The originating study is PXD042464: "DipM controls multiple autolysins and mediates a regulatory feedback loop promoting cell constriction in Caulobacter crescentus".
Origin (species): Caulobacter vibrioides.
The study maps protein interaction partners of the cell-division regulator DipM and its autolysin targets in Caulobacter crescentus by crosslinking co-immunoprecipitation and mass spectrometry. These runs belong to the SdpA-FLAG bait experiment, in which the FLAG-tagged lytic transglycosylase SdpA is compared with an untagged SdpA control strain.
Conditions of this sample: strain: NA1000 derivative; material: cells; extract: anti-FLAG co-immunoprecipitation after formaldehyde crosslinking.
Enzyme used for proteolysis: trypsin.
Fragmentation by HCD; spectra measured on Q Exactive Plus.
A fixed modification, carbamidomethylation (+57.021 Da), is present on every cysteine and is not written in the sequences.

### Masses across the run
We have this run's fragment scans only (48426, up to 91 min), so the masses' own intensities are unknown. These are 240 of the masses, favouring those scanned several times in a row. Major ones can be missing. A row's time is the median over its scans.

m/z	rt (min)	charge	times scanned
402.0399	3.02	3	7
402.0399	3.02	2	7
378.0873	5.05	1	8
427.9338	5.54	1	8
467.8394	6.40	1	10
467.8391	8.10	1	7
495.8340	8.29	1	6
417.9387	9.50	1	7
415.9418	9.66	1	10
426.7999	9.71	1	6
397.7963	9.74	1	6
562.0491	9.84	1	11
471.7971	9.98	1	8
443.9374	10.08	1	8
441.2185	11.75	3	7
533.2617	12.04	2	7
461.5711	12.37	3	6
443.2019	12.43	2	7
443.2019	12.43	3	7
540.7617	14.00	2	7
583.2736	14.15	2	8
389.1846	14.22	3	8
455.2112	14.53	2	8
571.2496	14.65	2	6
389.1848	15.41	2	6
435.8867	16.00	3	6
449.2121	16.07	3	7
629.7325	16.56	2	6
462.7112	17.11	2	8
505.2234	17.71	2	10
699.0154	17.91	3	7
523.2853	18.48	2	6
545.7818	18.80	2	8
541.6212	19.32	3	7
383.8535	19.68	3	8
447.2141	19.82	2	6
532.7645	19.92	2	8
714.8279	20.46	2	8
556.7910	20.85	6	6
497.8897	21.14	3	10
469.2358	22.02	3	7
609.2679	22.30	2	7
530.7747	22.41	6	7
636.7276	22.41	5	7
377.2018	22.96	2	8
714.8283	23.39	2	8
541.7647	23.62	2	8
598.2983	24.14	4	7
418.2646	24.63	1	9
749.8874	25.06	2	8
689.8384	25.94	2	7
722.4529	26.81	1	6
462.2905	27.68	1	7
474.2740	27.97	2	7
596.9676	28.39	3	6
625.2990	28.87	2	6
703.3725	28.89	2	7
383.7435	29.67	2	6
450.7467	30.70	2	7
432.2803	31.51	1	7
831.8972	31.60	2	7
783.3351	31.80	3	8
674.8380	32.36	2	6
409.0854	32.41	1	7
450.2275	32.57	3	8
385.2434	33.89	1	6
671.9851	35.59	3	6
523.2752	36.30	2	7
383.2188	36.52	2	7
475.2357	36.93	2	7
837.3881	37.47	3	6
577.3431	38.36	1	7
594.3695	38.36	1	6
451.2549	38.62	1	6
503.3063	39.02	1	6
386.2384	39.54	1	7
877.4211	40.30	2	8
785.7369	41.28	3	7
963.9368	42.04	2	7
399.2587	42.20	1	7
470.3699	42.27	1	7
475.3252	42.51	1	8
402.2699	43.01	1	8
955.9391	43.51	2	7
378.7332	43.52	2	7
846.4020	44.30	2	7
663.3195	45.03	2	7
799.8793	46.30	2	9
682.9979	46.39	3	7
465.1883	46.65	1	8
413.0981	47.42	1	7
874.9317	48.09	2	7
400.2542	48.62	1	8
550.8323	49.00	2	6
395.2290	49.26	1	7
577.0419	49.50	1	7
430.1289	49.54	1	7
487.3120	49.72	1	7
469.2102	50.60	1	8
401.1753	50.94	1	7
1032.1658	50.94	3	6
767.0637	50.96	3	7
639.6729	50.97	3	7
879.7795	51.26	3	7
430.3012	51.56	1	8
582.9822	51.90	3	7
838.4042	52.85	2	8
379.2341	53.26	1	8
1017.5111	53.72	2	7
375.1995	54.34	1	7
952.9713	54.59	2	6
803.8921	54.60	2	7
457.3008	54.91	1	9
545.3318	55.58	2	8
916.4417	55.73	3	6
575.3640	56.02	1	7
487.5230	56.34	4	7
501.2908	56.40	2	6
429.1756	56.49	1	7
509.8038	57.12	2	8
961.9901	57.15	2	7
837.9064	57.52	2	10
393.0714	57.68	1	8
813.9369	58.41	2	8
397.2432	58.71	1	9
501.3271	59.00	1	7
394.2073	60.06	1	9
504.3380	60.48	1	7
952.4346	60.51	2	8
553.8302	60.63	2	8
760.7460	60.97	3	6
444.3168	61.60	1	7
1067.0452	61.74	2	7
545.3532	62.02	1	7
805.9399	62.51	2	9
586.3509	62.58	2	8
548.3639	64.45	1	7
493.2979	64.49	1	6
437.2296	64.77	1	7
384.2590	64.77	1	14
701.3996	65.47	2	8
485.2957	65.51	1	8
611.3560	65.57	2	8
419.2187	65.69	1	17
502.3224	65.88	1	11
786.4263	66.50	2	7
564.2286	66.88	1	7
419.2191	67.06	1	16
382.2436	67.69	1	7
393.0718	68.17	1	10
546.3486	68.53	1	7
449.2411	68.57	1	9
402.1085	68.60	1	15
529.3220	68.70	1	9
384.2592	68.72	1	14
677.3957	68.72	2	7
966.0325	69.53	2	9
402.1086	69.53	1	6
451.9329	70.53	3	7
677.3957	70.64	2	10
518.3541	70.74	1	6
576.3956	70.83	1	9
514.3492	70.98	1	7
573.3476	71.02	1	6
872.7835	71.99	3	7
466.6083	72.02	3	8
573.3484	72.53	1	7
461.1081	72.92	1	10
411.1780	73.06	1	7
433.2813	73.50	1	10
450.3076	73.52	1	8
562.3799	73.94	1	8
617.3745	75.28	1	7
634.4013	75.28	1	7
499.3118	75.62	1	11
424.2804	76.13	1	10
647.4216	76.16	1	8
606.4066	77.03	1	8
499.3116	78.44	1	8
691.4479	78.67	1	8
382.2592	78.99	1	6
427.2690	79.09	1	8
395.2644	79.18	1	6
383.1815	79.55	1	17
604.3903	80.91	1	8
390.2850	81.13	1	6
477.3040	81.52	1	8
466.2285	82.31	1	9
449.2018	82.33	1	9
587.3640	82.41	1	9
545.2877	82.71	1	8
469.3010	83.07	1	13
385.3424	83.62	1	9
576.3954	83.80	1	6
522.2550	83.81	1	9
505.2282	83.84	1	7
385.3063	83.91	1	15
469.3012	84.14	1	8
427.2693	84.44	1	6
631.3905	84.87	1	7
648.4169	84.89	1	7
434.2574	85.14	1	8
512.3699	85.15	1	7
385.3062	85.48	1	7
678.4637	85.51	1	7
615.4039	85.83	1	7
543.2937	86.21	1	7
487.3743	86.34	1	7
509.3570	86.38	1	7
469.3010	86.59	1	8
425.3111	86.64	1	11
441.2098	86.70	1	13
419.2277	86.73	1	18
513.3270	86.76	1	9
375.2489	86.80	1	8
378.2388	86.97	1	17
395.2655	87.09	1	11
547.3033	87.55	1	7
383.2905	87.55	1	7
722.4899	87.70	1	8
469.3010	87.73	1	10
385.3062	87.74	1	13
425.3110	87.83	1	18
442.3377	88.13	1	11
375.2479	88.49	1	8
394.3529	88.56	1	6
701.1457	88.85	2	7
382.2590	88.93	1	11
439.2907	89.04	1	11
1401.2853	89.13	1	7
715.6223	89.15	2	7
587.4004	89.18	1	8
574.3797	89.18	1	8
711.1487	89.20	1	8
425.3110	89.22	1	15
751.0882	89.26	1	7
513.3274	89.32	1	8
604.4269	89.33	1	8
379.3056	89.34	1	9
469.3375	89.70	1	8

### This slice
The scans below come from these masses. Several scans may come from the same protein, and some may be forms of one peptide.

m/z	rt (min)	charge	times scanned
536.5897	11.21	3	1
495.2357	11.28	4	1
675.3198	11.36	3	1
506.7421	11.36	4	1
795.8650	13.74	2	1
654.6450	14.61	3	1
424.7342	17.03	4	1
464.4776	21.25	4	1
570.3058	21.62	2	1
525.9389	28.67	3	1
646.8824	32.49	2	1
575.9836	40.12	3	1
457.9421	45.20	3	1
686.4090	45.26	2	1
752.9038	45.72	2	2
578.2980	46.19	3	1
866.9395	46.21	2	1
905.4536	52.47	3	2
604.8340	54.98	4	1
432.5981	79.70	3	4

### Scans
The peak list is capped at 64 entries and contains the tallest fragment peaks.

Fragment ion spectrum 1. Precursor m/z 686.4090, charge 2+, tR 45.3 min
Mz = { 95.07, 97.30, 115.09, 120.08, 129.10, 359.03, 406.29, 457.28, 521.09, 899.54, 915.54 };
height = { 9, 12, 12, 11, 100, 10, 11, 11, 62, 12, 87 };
Explained peaks:
| m/z | ion |
|---|---|
| 120.08 | imm(F) |
| 457.28 | b5 |
| 915.54 | y9 |
Peptide call: KASGLPVAVGFGIR (prob. 60%); or something else (prob. 40%)
Protein: Tryptophan synthase alpha chain (trpA, B8H661), if the peptide is right

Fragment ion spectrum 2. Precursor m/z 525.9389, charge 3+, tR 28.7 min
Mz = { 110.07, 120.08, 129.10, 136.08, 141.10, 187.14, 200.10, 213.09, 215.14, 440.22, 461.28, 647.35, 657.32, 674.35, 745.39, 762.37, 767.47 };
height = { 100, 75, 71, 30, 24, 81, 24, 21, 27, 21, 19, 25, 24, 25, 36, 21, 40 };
Explained peaks:
| m/z | ion |
|---|---|
| 129.10 | y1-H2O |
| 136.08 | imm(Y) |
| 187.14 | a2 |
| 215.14 | b2 |
| 440.22 | b5-H2O |
| 657.32 | y6-NH3 |
| 674.35 | y6 |
| 745.39 | y7 |
Peptide call: TLEGGPYIAQEAQAK (prob. 60%); or something else (prob. 40%)
Protein: Signal peptide peptidase A (sppA, A0A0H3C8B4), if the peptide is right

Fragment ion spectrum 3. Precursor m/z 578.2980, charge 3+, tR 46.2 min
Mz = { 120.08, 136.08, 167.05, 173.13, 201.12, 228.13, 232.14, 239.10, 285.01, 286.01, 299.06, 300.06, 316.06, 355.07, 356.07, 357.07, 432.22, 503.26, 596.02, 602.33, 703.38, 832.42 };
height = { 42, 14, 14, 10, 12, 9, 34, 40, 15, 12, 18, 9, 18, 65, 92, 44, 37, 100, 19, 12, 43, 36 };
Explained peaks:
| m/z | ion |
|---|---|
| 228.13 | b3 |
| 232.14 | y2 |
| 432.22 | y4 |
| 503.26 | y5 |
| 602.33 | y6 |
| 703.38 | y7 |
| 832.42 | y8 |
Peptide call: AGVESGLSSIETVAAEGR (prob. 90%)
Protein: LptE superfamily protein (CCNA_03866, A0A0H3CG81)

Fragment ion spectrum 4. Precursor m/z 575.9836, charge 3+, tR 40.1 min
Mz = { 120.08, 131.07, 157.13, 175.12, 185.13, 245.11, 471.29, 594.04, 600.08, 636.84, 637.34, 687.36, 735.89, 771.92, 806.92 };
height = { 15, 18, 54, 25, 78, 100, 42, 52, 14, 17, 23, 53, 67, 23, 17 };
Explained peaks:
| m/z | ion |
|---|---|
| 157.13 | a2 |
| 175.12 | y1 |
| 185.13 | b2 |
| 471.29 | y8++ |
| 636.84 | y11++ |
| 637.34 | y11++ isotope |
| 687.36 | y12++ |
| 735.89 | y13++ |
| 806.92 | y15++ |
Peptide call: LAAPTTDDARLPMVVR (prob. 90%)
Protein: Tryptophan synthase alpha chain (trpA, B8H661)

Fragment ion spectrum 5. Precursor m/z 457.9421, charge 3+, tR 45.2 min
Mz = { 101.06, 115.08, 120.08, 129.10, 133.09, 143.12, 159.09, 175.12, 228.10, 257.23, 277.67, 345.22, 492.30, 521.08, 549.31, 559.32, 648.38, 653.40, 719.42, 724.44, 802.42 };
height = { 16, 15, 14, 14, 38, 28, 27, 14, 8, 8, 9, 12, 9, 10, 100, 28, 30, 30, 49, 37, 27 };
Explained peaks:
| m/z | ion |
|---|---|
| 120.08 | imm(F) |
| 175.12 | y1 |
| 277.67 | b6++ |
| 345.22 | y3 |
| 492.30 | y4 |
| 549.31 | y5 |
| 648.38 | y6 |
| 653.40 | b7 |
| 719.42 | y7 |
| 724.44 | b8 |
Peptide call: KASGLPVAVGFGIR (prob. 99%)
Protein: Tryptophan synthase alpha chain (trpA, B8H661)

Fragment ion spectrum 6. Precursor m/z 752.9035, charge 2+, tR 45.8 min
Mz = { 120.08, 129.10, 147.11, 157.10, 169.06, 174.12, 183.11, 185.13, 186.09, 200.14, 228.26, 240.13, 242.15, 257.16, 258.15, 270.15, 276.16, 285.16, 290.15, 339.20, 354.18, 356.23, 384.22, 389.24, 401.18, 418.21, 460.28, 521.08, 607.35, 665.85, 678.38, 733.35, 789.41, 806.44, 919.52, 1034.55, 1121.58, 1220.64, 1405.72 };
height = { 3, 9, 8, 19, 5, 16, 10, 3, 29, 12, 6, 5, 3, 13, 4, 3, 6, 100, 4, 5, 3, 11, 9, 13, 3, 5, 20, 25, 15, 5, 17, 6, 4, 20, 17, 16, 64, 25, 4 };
Explained peaks:
| m/z | ion |
|---|---|
| 120.08 | imm(F) |
| 129.10 | a2 |
| 147.11 | y1 |
| 157.10 | b2 |
| 185.13 | AL internal |
| 186.09 | GQ internal |
| 242.15 | IQ internal |
| 257.16 | a3 |
| 258.15 | y2-H2O |
| 276.16 | y2 |
| 285.16 | b3 |
| 290.15 | AFA internal |
| 356.23 | a4 |
| 384.22 | b4 |
| 389.24 | y3 |
| 418.21 | QAFA internal |
| 460.28 | y4 |
| 607.35 | y5 |
| 665.85 | y12-H2O++ |
| 678.38 | y6 |
| 789.41 | y7-NH3 |
| 806.44 | y7 |
| 919.52 | y8 |
| 1034.55 | y9 |
| 1121.58 | y10 |
| 1220.64 | y11 |
| 1405.72 | y13 |
Peptide call: VGQVSDIQAFALEK (prob. 99%)
Protein: Signal peptide peptidase A (sppA, A0A0H3C8B4)

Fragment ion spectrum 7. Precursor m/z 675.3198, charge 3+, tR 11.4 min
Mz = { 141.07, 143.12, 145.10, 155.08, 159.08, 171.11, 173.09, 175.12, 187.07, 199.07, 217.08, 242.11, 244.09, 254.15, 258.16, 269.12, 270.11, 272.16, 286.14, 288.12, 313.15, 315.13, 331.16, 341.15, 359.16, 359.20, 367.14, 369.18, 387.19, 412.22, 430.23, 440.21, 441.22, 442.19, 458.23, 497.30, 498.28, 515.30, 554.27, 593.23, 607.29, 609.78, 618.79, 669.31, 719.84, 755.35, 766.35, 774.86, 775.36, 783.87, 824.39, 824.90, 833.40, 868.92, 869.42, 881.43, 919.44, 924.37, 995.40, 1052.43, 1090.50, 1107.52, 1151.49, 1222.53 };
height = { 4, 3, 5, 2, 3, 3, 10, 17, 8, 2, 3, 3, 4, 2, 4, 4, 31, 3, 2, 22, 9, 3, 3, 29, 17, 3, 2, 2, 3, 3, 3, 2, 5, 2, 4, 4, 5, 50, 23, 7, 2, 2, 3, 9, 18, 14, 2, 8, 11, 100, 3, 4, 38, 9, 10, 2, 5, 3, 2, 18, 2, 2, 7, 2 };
Explained peaks:
| m/z | ion |
|---|---|
| 143.12 | AV-CO internal |
| 145.10 | TA-CO internal |
| 155.08 | TA-H2O internal |
| 159.08 | a2 |
| 171.11 | AV internal |
| 173.09 | TA internal |
| 175.12 | y1 |
| 187.07 | b2 |
| 199.07 | DT-H2O internal |
| 217.08 | DT internal |
| 254.15 | TAV-H2O internal |
| 258.16 | y4++ |
| 270.11 | b3-H2O |
| 272.16 | TAV internal |
| 288.12 | b3 |
| 331.16 | a4 |
| 341.15 | b4-H2O |
| 359.16 | b4 |
| 367.14 | HGGD internal |
| 387.19 | DTAV internal |
| 430.23 | a5 |
| 440.21 | b5-H2O |
| 441.22 | y8++ |
| 458.23 | b5 |
| 497.30 | y4-H2O |
| 498.28 | y4-NH3 |
| 515.30 | y4 |
| 554.27 | y10++ |
| 593.23 | PEHGGD internal |
| 609.78 | y11-H2O++ |
| 618.79 | y11++ |
| 719.84 | y13++ |
| 755.35 | y14++ |
| 774.86 | y15-H2O++ |
| 775.36 | y15-NH3++ |
| 783.87 | y15++ |
| 824.39 | y16-H2O++ |
| 824.90 | y16-H2O++ isotope |
| 833.40 | y16++ |
| 868.92 | y17++ |
| 869.42 | y17++ isotope |
| 881.43 | y8 |
| 919.44 | y18++ |
| 1090.50 | y10-NH3 |
| 1107.52 | y10 |
Peptide call: ADTAVGATTEPEHGGDPSRR (prob. 99%)
Protein: Ubiquinol-cytochrome c reductase iron-sulfur subunit (CCNA_00505, A0A0H3C5K1)

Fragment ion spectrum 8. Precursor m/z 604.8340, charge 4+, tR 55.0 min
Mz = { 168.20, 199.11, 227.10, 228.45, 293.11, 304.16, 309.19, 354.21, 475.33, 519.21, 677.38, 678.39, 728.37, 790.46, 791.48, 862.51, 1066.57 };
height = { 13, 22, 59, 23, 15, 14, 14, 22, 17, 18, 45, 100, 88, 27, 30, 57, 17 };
Explained peaks:
| m/z | ion |
|---|---|
| 199.11 | PE-CO internal |
| 227.10 | PE internal |
| 293.11 | EY internal |
| 354.21 | b4 |
| 475.33 | y4 |
| 519.21 | PEYE internal |
| 677.38 | y6 |
| 678.39 | b7 |
| 728.37 | y12++ |
| 790.46 | y7 |
| 791.48 | b8 |
| 862.51 | b9 |
| 1066.57 | y9 |
Peptide call: KGPAPLNLAVPEYEFLSDTKVK (prob. 90%)
Protein: Ubiquinol-cytochrome c reductase iron-sulfur subunit (CCNA_00505, A0A0H3C5K1)

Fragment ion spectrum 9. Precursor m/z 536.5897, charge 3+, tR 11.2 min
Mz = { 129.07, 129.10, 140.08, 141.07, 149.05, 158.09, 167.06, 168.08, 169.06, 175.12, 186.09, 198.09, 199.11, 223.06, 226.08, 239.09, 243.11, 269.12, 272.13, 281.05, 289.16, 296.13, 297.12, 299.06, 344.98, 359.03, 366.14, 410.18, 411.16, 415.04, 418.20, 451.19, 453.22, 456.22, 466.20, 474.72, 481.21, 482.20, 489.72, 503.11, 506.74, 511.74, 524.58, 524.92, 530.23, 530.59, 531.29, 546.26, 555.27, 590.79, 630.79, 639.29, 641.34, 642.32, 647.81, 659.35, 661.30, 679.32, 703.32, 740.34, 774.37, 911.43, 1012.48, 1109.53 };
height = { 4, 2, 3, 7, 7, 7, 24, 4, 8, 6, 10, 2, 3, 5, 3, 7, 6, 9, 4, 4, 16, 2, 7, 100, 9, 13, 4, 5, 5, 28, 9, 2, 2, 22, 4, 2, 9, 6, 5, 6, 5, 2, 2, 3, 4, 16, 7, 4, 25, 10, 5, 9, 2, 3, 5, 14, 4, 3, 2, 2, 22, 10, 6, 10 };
Explained peaks:
| m/z | ion |
|---|---|
| 129.07 | GA internal |
| 158.09 | a2 |
| 168.08 | b2-H2O |
| 169.06 | b2-NH3 |
| 175.12 | y1 |
| 186.09 | b2 |
| 199.11 | PT internal |
| 226.08 | b3-NH3 |
| 243.11 | b3 |
| 272.13 | y2-NH3 |
| 289.16 | y2 |
| 296.13 | b4-H2O |
| 297.12 | b4-NH3 |
| 410.18 | b5-H2O |
| 411.16 | b5-NH3 |
| 418.20 | y3 |
| 451.19 | PTHD internal |
| 456.22 | y7++ |
| 466.20 | b10-H2O++ |
| 481.21 | b6-H2O |
| 482.20 | b6-NH3 |
| 506.74 | y8++ |
| 530.23 | b11-H2O++ |
| 530.59 | precursor-H2O+++ |
| 531.29 | y4 |
| 546.26 | y9-H2O++ |
| 555.27 | y9++ |
| 590.79 | y10++ |
| 639.29 | y11-NH3++ |
| 641.34 | y5-H2O |
| 642.32 | y5-NH3 |
| 647.81 | y11++ |
| 659.35 | y5 |
| 679.32 | b8-H2O |
| 703.32 | y13-NH3++ |
| 774.37 | y6 |
| 911.43 | y7 |
| 1012.48 | y8 |
| 1109.53 | y9 |
Peptide call: QGGANAPTHDQIENR (prob. 99%)
Protein: Parvulin-like PPIase (CC_1688, Q9A7N3)

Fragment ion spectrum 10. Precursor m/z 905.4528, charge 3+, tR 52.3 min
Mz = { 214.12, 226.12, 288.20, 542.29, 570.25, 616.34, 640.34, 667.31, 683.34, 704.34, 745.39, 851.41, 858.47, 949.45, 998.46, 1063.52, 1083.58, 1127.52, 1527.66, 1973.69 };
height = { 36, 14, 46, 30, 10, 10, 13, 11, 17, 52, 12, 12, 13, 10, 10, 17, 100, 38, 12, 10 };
Explained peaks:
| m/z | ion |
|---|---|
| 226.12 | QP internal |
| 288.20 | y2 |
| 542.29 | y9++ |
| 570.25 | PTQEN internal |
| 616.34 | y5 |
| 683.34 | PTQENL internal |
| 745.39 | y6 |
| 858.47 | y7 |
| 949.45 | b9 |
| 1083.58 | y9 |
Peptide call: LLM[Oxidation]ATSGMQPTQENLPQIEQEALR (prob. 50%); or LLMATSGM[Oxidation]QPTQENLPQIEQEALR (prob. 40%)
The peaks do not settle the modification site.
Protein: Parvulin-like PPIase (CC_1688, Q9A7N3)

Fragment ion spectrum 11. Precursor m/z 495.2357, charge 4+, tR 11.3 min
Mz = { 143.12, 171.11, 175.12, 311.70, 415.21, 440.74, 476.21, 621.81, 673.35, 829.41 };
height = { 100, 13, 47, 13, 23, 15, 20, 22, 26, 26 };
Explained peaks:
| m/z | ion |
|---|---|
| 143.12 | a2 |
| 171.11 | b2 |
| 175.12 | y1 |
| 415.21 | y7++ |
| 476.21 | y4 |
| 829.41 | y7 |
Peptide call: AVADDTVSM[Oxidation]KDPQKDADR (prob. 60%); or something else (prob. 40%)
Protein: Ubiquinol-cytochrome c reductase iron-sulfur subunit (CCNA_00505, A0A0H3C5K1), if the peptide is right

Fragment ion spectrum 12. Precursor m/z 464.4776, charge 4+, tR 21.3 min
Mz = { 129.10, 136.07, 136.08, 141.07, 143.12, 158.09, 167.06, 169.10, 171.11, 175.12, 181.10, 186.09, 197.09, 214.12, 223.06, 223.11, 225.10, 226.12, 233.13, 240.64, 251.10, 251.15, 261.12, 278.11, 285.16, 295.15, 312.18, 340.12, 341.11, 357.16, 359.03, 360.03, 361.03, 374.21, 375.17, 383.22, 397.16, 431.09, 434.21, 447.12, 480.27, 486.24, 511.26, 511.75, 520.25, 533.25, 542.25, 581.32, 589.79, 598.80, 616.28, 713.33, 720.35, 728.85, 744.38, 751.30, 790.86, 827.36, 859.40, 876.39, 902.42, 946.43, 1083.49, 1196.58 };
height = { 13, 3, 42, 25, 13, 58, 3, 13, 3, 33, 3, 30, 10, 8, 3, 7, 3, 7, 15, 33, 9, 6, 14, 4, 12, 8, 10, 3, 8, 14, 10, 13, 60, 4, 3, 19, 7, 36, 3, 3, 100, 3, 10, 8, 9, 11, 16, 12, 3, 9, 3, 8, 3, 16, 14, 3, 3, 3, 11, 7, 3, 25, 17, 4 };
Explained peaks:
| m/z | ion |
|---|---|
| 136.08 | imm(Y) |
| 143.12 | AV-CO internal |
| 158.09 | a2 |
| 169.10 | PA internal |
| 171.11 | AV internal |
| 175.12 | y1 |
| 186.09 | b2 |
| 214.12 | VN internal |
| 225.10 | HS internal |
| 233.13 | PY-CO internal |
| 240.64 | y4++ |
| 251.15 | LH internal |
| 261.12 | PY internal |
| 285.16 | b3 |
| 295.15 | y2-NH3 |
| 312.18 | y2 |
| 340.12 | HSD internal |
| 374.21 | PYL internal |
| 375.17 | NPY internal |
| 383.22 | y3 |
| 480.27 | y4 |
| 486.24 | y12+++ |
| 533.25 | y9-H2O++ |
| 542.25 | y9++ |
| 581.32 | y5 |
| 589.79 | y10-H2O++ |
| 598.80 | y10++ |
| 713.33 | PYLHSD internal |
| 728.85 | y12++ |
| 744.38 | y6 |
| 859.40 | y7 |
| 946.43 | y8 |
| 1083.49 | y9 |
| 1196.58 | y10 |
Peptide call: NAVNPYLHSDYTPAHR (prob. 99%)
Protein: Signal peptide peptidase A (sppA, A0A0H3C8B4)

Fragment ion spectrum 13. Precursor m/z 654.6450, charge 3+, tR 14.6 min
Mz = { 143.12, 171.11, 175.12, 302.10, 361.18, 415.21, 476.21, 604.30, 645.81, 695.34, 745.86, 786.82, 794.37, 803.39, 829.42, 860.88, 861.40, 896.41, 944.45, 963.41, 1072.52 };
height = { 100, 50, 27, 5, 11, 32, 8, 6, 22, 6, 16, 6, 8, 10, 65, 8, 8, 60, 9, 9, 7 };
Explained peaks:
| m/z | ion |
|---|---|
| 143.12 | a2 |
| 171.11 | b2 |
| 175.12 | y1 |
| 302.10 | ADD internal |
| 361.18 | y3 |
| 415.21 | y7++ |
| 476.21 | y4 |
| 604.30 | y5 |
| 645.81 | y11++ |
| 695.34 | y12++ |
| 745.86 | y13++ |
| 794.37 | y14-H2O++ |
| 803.39 | y14++ |
| 829.42 | y7 |
| 860.88 | y15++ |
| 896.41 | y16++ |
| 944.45 | y8 |
| 1072.52 | y9 |
Peptide call: AVADDTVSMKDPQKDADR (prob. 99%)
Protein: Ubiquinol-cytochrome c reductase iron-sulfur subunit (CCNA_00505, A0A0H3C5K1)

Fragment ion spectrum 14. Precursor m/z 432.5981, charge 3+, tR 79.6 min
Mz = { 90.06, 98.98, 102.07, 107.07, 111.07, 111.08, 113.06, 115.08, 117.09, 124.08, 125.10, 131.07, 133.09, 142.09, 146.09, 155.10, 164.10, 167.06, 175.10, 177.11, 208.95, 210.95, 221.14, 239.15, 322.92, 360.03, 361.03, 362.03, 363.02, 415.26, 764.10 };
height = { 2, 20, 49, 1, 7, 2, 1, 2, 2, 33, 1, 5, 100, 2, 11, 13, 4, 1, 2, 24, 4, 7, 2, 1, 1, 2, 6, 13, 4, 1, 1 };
Explained peaks: none made
Peptide call: unassigned

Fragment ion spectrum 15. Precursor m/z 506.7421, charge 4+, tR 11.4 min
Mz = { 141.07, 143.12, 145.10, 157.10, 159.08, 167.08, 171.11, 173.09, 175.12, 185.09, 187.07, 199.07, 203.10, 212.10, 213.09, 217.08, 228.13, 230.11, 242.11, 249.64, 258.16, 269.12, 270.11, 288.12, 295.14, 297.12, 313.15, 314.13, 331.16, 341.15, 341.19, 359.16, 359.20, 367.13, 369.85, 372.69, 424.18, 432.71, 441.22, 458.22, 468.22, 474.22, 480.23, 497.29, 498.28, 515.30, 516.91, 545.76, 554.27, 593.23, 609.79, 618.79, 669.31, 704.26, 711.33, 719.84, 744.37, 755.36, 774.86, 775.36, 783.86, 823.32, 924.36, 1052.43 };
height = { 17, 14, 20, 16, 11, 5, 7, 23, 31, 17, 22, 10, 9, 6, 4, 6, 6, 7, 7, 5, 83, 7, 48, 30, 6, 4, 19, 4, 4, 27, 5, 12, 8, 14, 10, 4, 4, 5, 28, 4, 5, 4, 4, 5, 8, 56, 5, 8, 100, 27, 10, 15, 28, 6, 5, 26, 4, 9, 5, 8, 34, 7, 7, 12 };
The same neutral mass as scan 7, at another charge and at about the same time. The peaks in common include that scan's y4, y4++, y8++, y10++, y11++, y13++, y14++ and y15++.
Explained peaks:
| m/z | ion |
|---|---|
| 143.12 | AV-CO internal |
| 145.10 | TA-CO internal |
| 157.10 | VG internal |
| 159.08 | a2 |
| 167.08 | PS-H2O internal |
| 171.11 | AV internal |
| 173.09 | TA internal |
| 175.12 | y1 |
| 185.09 | PS internal |
| 187.07 | b2 |
| 199.07 | DT-H2O internal |
| 203.10 | TT internal |
| 212.10 | GAT-H2O internal |
| 213.09 | DP internal |
| 217.08 | DT internal |
| 228.13 | AVG internal |
| 230.11 | GAT internal |
| 249.64 | y4-NH3++ |
| 258.16 | y4++ |
| 270.11 | b3-H2O |
| 288.12 | b3 |
| 331.16 | a4 |
| 341.15 | b4-H2O |
| 341.19 | PSR internal |
| 359.16 | b4 |
| 367.13 | HGGD internal |
| 369.85 | y10+++ |
| 372.69 | y7++ |
| 432.71 | y8-NH3++ |
| 441.22 | y8++ |
| 458.22 | b5 |
| 480.23 | y13+++ |
| 497.29 | y4-H2O |
| 515.30 | y4 |
| 545.76 | y10-NH3++ |
| 554.27 | y10++ |
| 593.23 | PEHGGD internal |
| 609.79 | y11-H2O++ |
| 618.79 | y11++ |
| 711.33 | y13-NH3++ |
| 719.84 | y13++ |
| 744.37 | y7 |
| 755.36 | y14++ |
| 774.86 | y15-H2O++ |
| 775.36 | y15-H2O++ isotope |
| 783.86 | y15++ |
Peptide call: ADTAVGATTEPEHGGDPSRR (prob. 99%)
Protein: Ubiquinol-cytochrome c reductase iron-sulfur subunit (CCNA_00505, A0A0H3C5K1)

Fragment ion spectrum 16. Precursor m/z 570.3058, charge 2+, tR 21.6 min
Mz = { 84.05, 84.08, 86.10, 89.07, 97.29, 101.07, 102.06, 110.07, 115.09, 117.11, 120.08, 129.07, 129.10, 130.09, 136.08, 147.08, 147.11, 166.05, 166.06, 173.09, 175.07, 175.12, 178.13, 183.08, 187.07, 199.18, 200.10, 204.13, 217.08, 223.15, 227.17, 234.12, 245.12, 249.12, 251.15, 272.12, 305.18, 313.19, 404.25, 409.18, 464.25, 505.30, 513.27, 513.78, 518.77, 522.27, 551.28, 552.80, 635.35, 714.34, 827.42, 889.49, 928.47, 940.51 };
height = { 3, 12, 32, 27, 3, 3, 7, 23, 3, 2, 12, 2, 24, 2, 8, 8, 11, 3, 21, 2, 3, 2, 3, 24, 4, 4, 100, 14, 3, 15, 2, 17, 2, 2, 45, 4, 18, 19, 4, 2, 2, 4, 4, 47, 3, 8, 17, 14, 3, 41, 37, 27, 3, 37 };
Explained peaks:
| m/z | ion |
|---|---|
| 84.05 | imm(Q-NH3) |
| 86.10 | imm(L/I) |
| 101.07 | imm(Q) |
| 136.08 | imm(Y) |
| 175.12 | y1 |
| 183.08 | b2-NH3 |
| 199.18 | IL-CO internal |
| 200.10 | b2 |
| 227.17 | IL internal |
| 245.12 | y2-NH3 |
| 313.19 | b3 |
| 464.25 | y4 |
| 551.28 | y5 |
| 714.34 | y6 |
| 827.42 | y7 |
| 940.51 | y8 |
Peptide call: AQILYSTTSR (prob. 99%)
Protein: Uncharacterized protein (CCNA_03557, A0A0H3CBW5)
Apparently also in the isolation window: LHGDVLTVTGK [z=2] - y1 147.11, y2 204.13, b2 251.15, y3 305.18, y4 404.25, y5 505.30, b5 522.27, b6 635.35, y9 889.49

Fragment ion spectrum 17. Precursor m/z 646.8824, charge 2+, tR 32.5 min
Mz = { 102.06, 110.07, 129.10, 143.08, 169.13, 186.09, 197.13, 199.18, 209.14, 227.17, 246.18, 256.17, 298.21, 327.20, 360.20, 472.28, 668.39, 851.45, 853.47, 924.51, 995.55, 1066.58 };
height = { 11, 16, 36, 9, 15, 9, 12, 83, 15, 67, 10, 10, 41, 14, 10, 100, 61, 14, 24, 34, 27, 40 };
Explained peaks: none made
Peptide call: unassigned

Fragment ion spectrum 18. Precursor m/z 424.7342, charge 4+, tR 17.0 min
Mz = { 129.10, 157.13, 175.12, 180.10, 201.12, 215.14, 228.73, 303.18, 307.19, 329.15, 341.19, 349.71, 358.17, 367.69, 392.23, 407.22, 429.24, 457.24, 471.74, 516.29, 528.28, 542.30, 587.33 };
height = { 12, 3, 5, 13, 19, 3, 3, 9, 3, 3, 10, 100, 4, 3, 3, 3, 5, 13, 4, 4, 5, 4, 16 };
Explained peaks:
| m/z | ion |
|---|---|
| 157.13 | a2 |
| 175.12 | y1 |
| 201.12 | y5+++ |
| 329.15 | GDGV internal |
| 341.19 | y6-NH3++ |
| 349.71 | y6++ |
| 358.17 | KGDG internal |
| 407.22 | y7++ |
| 471.74 | y8++ |
| 528.28 | y9++ |
| 542.30 | b6 |
Peptide call: AIKGDGVIEDPGVNRR (prob. 90%)
Protein: Outer membrane lipoprotein Blc (CCNA_03011, A0A0H3CC38)

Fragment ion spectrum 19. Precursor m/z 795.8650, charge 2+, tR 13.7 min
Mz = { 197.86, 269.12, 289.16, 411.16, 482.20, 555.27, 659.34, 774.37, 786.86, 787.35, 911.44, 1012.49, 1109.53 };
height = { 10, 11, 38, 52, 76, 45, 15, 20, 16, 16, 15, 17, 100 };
Against scan 9, the neutral mass is about 17.03 Da lighter. Shared peaks include that scan's y2, y5, y6, y7, y8, y9 and y9++.
Explained peaks:
| m/z | ion |
|---|---|
| 289.16 | y2 |
| 411.16 | b5 |
| 482.20 | b6 |
| 555.27 | y9++ |
| 659.34 | y5 |
| 774.37 | y6 |
| 786.86 | precursor-H2O++ |
| 787.35 | precursor-NH3++ |
| 911.44 | y7 |
| 1012.49 | y8 |
| 1109.53 | y9 |
Peptide call: [Gln->pyro-Glu]-QGGANAPTHDQIENR (prob. 99%)
Protein: Parvulin-like PPIase (CC_1688, Q9A7N3)

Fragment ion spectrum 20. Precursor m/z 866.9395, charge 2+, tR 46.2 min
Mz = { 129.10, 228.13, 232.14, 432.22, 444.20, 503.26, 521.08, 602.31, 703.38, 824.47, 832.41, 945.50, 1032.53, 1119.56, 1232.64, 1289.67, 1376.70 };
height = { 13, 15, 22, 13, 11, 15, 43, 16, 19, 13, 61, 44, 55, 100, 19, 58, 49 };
Same neutral mass as scan 3, in a different charge state and at about the same time. Recurring here: that scan's b3, y2, y4, y5, y7 and y8.
Explained peaks:
| m/z | ion |
|---|---|
| 228.13 | b3 |
| 232.14 | y2 |
| 432.22 | y4 |
| 444.20 | b5 |
| 503.26 | y5 |
| 602.31 | y6 |
| 703.38 | y7 |
| 832.41 | y8 |
| 945.50 | y9 |
| 1032.53 | y10 |
| 1119.56 | y11 |
| 1232.64 | y12 |
| 1289.67 | y13 |
| 1376.70 | y14 |
Peptide call: AGVESGLSSIETVAAEGR (prob. 99%)
Protein: LptE superfamily protein (CCNA_03866, A0A0H3CG81)

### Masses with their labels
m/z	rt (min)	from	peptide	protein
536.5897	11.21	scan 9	QGGANAPTHDQIENR	Parvulin-like PPIase (Q9A7N3)
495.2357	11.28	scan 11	AVADDTVSM[Oxidation]KDPQKDADR (uncertain)	Ubiquinol-cytochrome c reductase iron-sulfur subunit (A0A0H3C5K1), if the peptide is right
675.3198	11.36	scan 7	ADTAVGATTEPEHGGDPSRR	Ubiquinol-cytochrome c reductase iron-sulfur subunit (A0A0H3C5K1)
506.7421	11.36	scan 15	ADTAVGATTEPEHGGDPSRR	Ubiquinol-cytochrome c reductase iron-sulfur subunit (A0A0H3C5K1)
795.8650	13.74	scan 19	[Gln->pyro-Glu]-QGGANAPTHDQIENR	Parvulin-like PPIase (Q9A7N3)
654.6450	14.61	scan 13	AVADDTVSMKDPQKDADR	Ubiquinol-cytochrome c reductase iron-sulfur subunit (A0A0H3C5K1)
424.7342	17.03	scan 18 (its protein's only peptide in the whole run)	AIKGDGVIEDPGVNRR	Outer membrane lipoprotein Blc (A0A0H3CC38) (rests on one peptide)
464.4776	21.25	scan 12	NAVNPYLHSDYTPAHR	sppA
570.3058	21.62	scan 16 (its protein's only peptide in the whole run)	AQILYSTTSR	Uncharacterized protein (A0A0H3CBW5) (rests on one peptide)
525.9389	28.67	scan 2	TLEGGPYIAQEAQAK (uncertain)	sppA, if the peptide is right
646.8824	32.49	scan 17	not assigned	-
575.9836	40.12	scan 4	LAAPTTDDARLPMVVR	trpA
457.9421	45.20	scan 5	KASGLPVAVGFGIR	trpA
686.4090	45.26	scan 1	KASGLPVAVGFGIR (uncertain)	trpA, if the peptide is right
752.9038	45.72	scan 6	VGQVSDIQAFALEK	sppA
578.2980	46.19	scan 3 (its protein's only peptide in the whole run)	AGVESGLSSIETVAAEGR	LptE superfamily protein (A0A0H3CG81) (rests on one peptide)
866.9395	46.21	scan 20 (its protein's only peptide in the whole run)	AGVESGLSSIETVAAEGR	LptE superfamily protein (A0A0H3CG81) (rests on one peptide)
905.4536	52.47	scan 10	LLM[Oxidation]ATSGMQPTQENLPQIEQEALR (site uncertain)	Parvulin-like PPIase (Q9A7N3)
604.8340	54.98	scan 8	KGPAPLNLAVPEYEFLSDTKVK	Ubiquinol-cytochrome c reductase iron-sulfur subunit (A0A0H3C5K1)
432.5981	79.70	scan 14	not assigned	-

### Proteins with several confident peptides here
- Scans 4 and 5: 2 peptides of Tryptophan synthase alpha chain (trpA, B8H661). These scans cover residues 155-170 and 204-217 of its 275 residues. Scan 1 may belong here too.
- Scans 6 and 12: 2 peptides of Signal peptide peptidase A (sppA, A0A0H3C8B4). These scans cover residues 190-205 and 257-270 of its 594 residues. Scan 2 may belong here too.
- Scans 7, 8, 13 and 15: 3 peptides of Ubiquinol-cytochrome c reductase iron-sulfur subunit (CCNA_00505, A0A0H3C5K1). These scans cover residues 2-21, 94-111 and 160-181 of its 183 residues. Scan 11 may belong here too.
- Scans 9, 10 and 19: 2 peptides of Parvulin-like PPIase (CC_1688, Q9A7N3). These scans cover residues 129-152 and 461-475 of its 501 residues.